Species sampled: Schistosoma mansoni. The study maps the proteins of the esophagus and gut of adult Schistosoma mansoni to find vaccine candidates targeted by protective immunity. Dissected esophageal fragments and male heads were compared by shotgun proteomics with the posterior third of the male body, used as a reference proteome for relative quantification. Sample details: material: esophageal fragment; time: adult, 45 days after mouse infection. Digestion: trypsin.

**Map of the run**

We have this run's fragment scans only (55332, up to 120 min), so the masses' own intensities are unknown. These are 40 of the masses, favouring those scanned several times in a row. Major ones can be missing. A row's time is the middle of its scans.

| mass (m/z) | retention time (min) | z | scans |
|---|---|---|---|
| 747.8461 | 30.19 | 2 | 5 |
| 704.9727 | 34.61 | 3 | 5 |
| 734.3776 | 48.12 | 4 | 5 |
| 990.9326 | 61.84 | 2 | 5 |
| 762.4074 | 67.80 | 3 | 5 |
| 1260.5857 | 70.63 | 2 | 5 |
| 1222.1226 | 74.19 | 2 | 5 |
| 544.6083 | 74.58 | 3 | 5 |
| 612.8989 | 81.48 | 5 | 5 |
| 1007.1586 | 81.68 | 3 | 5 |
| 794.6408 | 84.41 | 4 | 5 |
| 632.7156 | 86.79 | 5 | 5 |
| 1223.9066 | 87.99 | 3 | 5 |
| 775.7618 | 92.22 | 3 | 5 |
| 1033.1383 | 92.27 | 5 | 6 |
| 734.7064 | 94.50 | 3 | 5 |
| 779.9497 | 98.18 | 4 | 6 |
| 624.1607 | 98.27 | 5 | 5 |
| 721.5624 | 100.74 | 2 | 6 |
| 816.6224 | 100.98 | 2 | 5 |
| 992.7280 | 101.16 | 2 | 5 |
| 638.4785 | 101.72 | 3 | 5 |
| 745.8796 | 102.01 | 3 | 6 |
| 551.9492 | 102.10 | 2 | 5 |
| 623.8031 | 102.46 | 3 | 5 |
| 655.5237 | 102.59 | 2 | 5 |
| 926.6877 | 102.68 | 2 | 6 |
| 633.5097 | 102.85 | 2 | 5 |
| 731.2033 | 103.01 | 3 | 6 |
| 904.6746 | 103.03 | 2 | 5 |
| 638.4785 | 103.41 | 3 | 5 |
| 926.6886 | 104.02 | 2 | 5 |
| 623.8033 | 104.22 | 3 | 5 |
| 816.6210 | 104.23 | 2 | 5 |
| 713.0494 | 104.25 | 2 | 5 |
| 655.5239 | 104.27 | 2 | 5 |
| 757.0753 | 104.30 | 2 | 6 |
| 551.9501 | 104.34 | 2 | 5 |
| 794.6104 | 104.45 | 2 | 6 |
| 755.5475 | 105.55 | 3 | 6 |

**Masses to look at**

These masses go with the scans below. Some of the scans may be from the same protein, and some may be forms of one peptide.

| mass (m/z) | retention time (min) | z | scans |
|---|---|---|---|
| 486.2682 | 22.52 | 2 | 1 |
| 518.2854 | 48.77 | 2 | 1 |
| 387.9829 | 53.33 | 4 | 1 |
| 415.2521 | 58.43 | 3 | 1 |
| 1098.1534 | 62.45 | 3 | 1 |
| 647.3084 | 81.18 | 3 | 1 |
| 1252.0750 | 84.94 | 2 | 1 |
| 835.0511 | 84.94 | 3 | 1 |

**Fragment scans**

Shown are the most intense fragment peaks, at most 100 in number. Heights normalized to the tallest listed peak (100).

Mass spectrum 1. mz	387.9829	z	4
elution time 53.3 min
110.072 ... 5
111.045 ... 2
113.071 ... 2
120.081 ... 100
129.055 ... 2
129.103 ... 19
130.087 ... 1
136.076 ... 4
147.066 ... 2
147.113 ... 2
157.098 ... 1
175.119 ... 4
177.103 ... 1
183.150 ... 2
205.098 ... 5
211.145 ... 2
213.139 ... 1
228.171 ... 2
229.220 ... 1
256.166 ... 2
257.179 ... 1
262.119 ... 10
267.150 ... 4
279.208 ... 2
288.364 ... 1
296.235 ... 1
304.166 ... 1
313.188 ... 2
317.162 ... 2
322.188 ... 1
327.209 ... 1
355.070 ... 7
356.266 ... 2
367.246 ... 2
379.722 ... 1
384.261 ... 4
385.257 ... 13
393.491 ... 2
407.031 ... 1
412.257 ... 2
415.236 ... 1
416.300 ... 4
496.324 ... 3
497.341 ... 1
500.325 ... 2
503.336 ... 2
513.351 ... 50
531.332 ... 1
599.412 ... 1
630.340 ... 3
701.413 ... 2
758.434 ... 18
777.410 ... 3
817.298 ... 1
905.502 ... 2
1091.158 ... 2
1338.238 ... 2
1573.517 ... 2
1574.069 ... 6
Matches:
1. IKVGVFFGGMPIRK, probability 99%
Source protein: RNA helicase (G4V6L7)
Annotation: y_1 +K (147.11), y_3 +IR (416.30), y_4 +P (513.35), y_4^2+ (257.18), y_6 +GM (701.41), y_7 +G (758.43), y_7^2+ (379.72), y_8 +F (905.50), b_5 (497.34), y_1-H2O (129.10), y_1-NH3 (130.09), y_4-NH3 (496.32), internal VG (157.10), internal FG-CO (177.10), internal PI-CO (183.15), internal FG (205.10), internal PI (211.15), internal KV (228.17), internal VGV (256.17), internal FGG (262.12), internal GVF (304.17), internal PIR (367.25), internal KVGV (384.26), immonium F (120.08)

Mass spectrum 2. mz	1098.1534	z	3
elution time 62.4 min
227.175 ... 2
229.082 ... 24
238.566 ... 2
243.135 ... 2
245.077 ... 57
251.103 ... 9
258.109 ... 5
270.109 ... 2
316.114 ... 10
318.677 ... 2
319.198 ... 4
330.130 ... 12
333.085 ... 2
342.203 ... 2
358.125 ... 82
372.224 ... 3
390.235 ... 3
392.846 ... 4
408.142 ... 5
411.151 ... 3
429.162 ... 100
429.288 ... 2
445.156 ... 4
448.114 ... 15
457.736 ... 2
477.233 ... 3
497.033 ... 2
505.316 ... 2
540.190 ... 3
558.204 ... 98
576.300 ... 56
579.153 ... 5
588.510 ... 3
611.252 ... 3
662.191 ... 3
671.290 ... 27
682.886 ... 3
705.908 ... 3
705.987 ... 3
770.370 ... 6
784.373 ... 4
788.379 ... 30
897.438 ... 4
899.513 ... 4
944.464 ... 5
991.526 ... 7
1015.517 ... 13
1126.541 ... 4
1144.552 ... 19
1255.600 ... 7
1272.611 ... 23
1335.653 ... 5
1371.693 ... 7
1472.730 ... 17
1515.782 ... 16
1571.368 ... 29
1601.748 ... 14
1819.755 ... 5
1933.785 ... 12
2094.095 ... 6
Matches:
1. [+42.0106]-ADEAELLDYEDEEQETVQEARPNGEATAK, probability 90%
Source protein: RNA helicase (G4V6L7)
Annotation: y_3 +TAK (319.20), y_4 +A (390.24), y_6 +GE (576.30), b_2 +[+42.0106]-AD (229.08), b_3 +E (358.13), b_4 +A (429.16), b_5 +E (558.20), b_6 +L (671.29), b_7 +L (784.37), y_4-H2O (372.22), y_8-NH3 (770.37), y_11-NH3 (1126.54), b_4-H2O (411.15), b_5-H2O (540.19), a_3 (330.13), internal LL (227.18), internal EL (243.14), internal DE (245.08), internal EQ (258.11), internal DEA (316.11), internal LLD (342.20), internal DYE (408.14), internal DEAE (445.16)

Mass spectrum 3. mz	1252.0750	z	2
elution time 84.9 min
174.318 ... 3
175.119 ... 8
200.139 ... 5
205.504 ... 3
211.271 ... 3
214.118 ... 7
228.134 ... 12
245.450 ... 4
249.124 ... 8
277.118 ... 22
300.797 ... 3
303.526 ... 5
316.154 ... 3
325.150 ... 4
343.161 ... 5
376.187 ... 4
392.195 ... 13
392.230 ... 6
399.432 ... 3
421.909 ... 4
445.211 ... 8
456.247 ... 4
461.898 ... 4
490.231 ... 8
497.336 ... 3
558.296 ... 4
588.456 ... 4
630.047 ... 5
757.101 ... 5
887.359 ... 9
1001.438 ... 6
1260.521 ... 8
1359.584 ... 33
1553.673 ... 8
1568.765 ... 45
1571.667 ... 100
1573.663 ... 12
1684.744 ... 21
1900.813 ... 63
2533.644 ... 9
Matches:
1. FEVNISELPDVMEISSYMEDR, probability 99%
Source protein: RNA helicase (G4V6L7)
Annotation: y_1 +R (175.12), y_7 (887.36), y_10 +MEI (1260.52), y_11 +V (1359.58), y_13 +PD (1571.67), y_14 +L (1684.74), y_16 +SE (1900.81), b_2 +FE (277.12), b_3 +V (376.19), b_4 +N (490.23), y_13-H2O (1553.67), a_2 (249.12), internal NI-CO (200.14), internal VN (214.12), internal NI (228.13), internal EVN-H2O (325.15), internal EVN (343.16), internal EVNI (456.25)

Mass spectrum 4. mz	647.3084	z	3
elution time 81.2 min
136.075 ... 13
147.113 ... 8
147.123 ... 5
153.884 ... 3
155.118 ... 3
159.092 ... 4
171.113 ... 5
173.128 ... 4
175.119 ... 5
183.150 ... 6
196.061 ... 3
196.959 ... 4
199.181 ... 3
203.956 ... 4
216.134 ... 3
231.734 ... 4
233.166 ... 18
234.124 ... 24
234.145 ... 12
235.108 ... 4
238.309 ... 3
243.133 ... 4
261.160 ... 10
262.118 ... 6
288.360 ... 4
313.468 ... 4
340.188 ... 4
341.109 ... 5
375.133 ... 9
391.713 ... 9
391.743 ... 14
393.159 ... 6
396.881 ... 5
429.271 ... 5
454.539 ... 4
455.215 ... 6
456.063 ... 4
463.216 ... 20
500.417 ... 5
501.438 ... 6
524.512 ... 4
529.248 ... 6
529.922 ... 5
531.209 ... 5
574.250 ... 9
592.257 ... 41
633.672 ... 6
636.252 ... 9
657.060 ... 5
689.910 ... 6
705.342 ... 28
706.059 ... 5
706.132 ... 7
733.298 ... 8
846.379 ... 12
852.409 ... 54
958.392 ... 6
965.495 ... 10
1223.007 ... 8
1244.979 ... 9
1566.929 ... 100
Matches:
1. NFMQDPLEIFIENDSK, probability 99%
Source protein: RNA helicase (G4V6L7)
Annotation: y_1 +K (147.11), y_2 +S (234.15), y_4 +ND (463.22), y_5 +E (592.26), y_6 +I (705.34), y_7 +F (852.41), y_8 +I (965.50), b_2 +NF (262.12), b_3 +M (393.16), b_6 +QDP (733.30), b_7 +L (846.38), y_2-H2O (216.13), y_5-H2O (574.25), b_8-NH3 (958.39), a_2 (234.12), internal IF-CO (233.17), internal LE (243.13), internal IF (261.16), internal PLE (340.19), internal MQD (375.13), internal DPLE (455.22)

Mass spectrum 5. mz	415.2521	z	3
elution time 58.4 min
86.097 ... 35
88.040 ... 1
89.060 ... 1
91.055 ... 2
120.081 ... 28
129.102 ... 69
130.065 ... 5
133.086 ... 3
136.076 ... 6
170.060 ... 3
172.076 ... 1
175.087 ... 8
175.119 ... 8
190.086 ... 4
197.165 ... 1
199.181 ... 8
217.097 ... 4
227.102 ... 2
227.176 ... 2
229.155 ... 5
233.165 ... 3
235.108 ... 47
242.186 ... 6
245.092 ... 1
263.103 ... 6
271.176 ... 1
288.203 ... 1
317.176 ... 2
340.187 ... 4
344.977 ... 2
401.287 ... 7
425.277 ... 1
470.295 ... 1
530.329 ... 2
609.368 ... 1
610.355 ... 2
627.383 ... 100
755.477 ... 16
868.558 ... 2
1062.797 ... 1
Matches:
1. DFILKPELLR, probability 99%
Source protein: RNA helicase (G4V6L7)
Annotation: y_1 +R (175.12), y_2 +L (288.20), y_3 +L (401.29), y_4 +E (530.33), y_5 +P (627.38), y_6 +K (755.48), y_7 +L (868.56), b_2 +DF (263.10), y_2-NH3 (271.18), y_5-H2O (609.37), y_5-NH3 (610.36), b_2-H2O (245.09), a_1 (88.04), a_2 (235.11), internal IL-CO (199.18), internal PE (227.10), internal IL (227.18), internal LK (242.19), internal PEL (340.19), immonium L/I (86.10), immonium F (120.08)

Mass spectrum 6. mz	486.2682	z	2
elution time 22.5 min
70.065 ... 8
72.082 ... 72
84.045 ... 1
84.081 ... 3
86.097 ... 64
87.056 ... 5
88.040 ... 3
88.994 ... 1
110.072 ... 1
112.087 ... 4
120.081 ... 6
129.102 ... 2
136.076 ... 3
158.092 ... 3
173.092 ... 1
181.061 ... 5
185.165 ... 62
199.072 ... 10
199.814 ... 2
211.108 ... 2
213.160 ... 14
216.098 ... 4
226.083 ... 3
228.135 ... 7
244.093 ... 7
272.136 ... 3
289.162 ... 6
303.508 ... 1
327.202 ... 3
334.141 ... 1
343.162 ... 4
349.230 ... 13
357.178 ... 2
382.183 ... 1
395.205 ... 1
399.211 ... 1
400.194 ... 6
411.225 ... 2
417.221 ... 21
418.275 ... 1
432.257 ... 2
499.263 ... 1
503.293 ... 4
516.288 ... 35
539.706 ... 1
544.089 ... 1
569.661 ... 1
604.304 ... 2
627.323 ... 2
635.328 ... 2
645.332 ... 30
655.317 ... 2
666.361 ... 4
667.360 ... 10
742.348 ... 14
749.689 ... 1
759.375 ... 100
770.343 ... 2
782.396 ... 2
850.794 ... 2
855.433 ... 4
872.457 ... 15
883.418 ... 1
Matches:
1. VLNEVQNR, probability 99%
Source protein: RNA helicase (G4V6L7)
Annotation: y_2 +NR (289.16), y_3 +Q (417.22), y_4 +V (516.29), y_5 +E (645.33), y_6 +N (759.38), y_7 +L (872.46), b_2 +VL (213.16), b_3 +N (327.20), y_1-NH3 (158.09), y_2-NH3 (272.14), y_3-H2O (399.21), y_3-NH3 (400.19), y_4-NH3 (499.26), y_5-H2O (627.32), y_6-NH3 (742.35), y_7-NH3 (855.43), a_2 (185.17), internal NE-CO (216.10), internal NE-H2O (226.08), internal LN (228.14), internal NE (244.09), internal NEV (343.16), internal LNE (357.18), immonium V (72.08), immonium E-H2O (84.05), immonium L/I (86.10), immonium N (87.06), immonium R-NH3 (112.09)

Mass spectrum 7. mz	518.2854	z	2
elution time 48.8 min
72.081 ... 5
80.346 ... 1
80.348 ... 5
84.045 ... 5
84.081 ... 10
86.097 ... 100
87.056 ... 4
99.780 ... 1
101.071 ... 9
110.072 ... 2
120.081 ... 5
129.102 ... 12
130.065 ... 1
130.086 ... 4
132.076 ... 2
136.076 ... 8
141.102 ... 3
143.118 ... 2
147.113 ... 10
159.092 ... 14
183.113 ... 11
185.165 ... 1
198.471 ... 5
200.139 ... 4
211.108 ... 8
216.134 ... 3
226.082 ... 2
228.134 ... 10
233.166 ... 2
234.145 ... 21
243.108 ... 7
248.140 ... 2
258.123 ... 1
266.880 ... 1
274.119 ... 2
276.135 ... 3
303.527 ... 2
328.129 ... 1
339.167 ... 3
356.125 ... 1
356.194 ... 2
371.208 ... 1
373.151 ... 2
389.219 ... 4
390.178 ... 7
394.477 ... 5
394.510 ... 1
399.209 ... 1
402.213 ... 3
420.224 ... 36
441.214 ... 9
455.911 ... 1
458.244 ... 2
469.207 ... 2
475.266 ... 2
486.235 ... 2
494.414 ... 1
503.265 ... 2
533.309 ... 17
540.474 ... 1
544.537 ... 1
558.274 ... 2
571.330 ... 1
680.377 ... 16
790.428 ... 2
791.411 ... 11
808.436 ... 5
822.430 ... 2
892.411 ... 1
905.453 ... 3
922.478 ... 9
Matches:
1. LNQFIWSK, probability 99%
Source protein: Large ribosomal subunit protein eL31 (G4LWK0)
Annotation: y_1 +K (147.11), y_2 +S (234.15), y_3 +W (420.22), y_4 +I (533.31), y_5 +F (680.38), y_6 +Q (808.44), y_7 +N (922.48), b_2 +LN (228.13), b_3 +Q (356.19), b_4 +F (503.27), y_1-H2O (129.10), y_1-NH3 (130.09), y_2-H2O (216.13), y_3-H2O (402.21), y_6-H2O (790.43), y_6-NH3 (791.41), y_7-NH3 (905.45), b_2-NH3 (211.11), b_3-NH3 (339.17), b_4-NH3 (486.24), a_2 (200.14), a_4 (475.27), internal NQ (243.11), internal QF-CO (248.14), internal WS (274.12), internal QF (276.14), internal QFI (389.22), internal NQF (390.18), immonium Q-NH3 (84.05), immonium K-NH3 (84.08), immonium L/I (86.10), immonium N (87.06), immonium Q (101.07), immonium F (120.08), immonium W (159.09)

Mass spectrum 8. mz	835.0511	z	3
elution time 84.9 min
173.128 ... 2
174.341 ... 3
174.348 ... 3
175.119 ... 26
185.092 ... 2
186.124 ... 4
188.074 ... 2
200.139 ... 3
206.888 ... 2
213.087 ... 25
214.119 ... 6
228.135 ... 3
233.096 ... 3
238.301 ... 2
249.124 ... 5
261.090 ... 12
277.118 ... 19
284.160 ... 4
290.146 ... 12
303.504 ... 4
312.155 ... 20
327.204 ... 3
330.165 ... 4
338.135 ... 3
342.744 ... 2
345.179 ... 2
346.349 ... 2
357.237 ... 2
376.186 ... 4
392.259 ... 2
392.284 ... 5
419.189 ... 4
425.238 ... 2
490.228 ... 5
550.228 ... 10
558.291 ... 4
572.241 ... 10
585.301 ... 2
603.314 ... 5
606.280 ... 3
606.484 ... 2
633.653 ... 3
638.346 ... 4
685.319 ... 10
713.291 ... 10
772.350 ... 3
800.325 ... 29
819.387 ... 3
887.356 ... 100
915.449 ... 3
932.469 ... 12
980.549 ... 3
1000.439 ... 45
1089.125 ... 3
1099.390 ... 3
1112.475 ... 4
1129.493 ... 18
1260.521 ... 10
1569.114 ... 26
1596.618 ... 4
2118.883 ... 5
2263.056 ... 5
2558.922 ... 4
Same neutral mass as scan 3, at another charge and at about the same time. Recurring here: that scan's b_2, b_3, b_4, y_1, y_7 and y_10.
Matches:
1. FEVNISELPDVMEISSYMEDR, probability 99%
Source protein: RNA helicase (G4V6L7)
Annotation: y_1 +R (175.12), y_2 +D (290.15), y_3 +E (419.19), y_4 +M (550.23), y_5 +Y (713.29), y_6 +S (800.33), y_7 +S (887.36), y_8 +I (1000.44), y_10 +ME (1260.52), b_2 +FE (277.12), b_3 +V (376.19), b_4 +N (490.23), b_5 +I (603.31), b_7 +SE (819.39), b_8 +L (932.47), b_5-H2O (585.30), b_8-NH3 (915.45), a_2 (249.12), internal PD-CO (185.09), internal VN-CO (186.12), internal NI-CO (200.14), internal PD (213.09), internal VN (214.12), internal NI (228.14), internal ME-CO (233.10), internal ME (261.09), internal PDV (312.16), internal VNI (327.20), internal ISE (330.17), internal SSY (338.14), internal LPDV (425.24), internal PDVME (572.24), internal PDVMEI (685.32)

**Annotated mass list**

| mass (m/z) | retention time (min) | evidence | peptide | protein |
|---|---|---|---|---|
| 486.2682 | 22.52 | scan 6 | VLNEVQNR | RNA helicase (G4V6L7) |
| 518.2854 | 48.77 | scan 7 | LNQFIWSK | Large ribosomal subunit protein eL31 (G4LWK0) |
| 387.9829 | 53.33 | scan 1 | IKVGVFFGGMPIRK | RNA helicase (G4V6L7) |
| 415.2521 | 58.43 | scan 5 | DFILKPELLR | RNA helicase (G4V6L7) |
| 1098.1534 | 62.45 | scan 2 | [+42.0106]-ADEAELLDYEDEEQETVQEARPNGEATAK | RNA helicase (G4V6L7) |
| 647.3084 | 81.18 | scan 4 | NFMQDPLEIFIENDSK | RNA helicase (G4V6L7) |
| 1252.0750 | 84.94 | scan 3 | FEVNISELPDVMEISSYMEDR | RNA helicase (G4V6L7) |
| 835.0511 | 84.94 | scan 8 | FEVNISELPDVMEISSYMEDR | RNA helicase (G4V6L7) |

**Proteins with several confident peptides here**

- Scans 1, 2, 3, 4, 5, 6 and 8: 6 peptides of RNA helicase (G4V6L7). These scans cover residues 2-30, 47-56, 142-155, 240-255 and 398-426 of its 426 residues.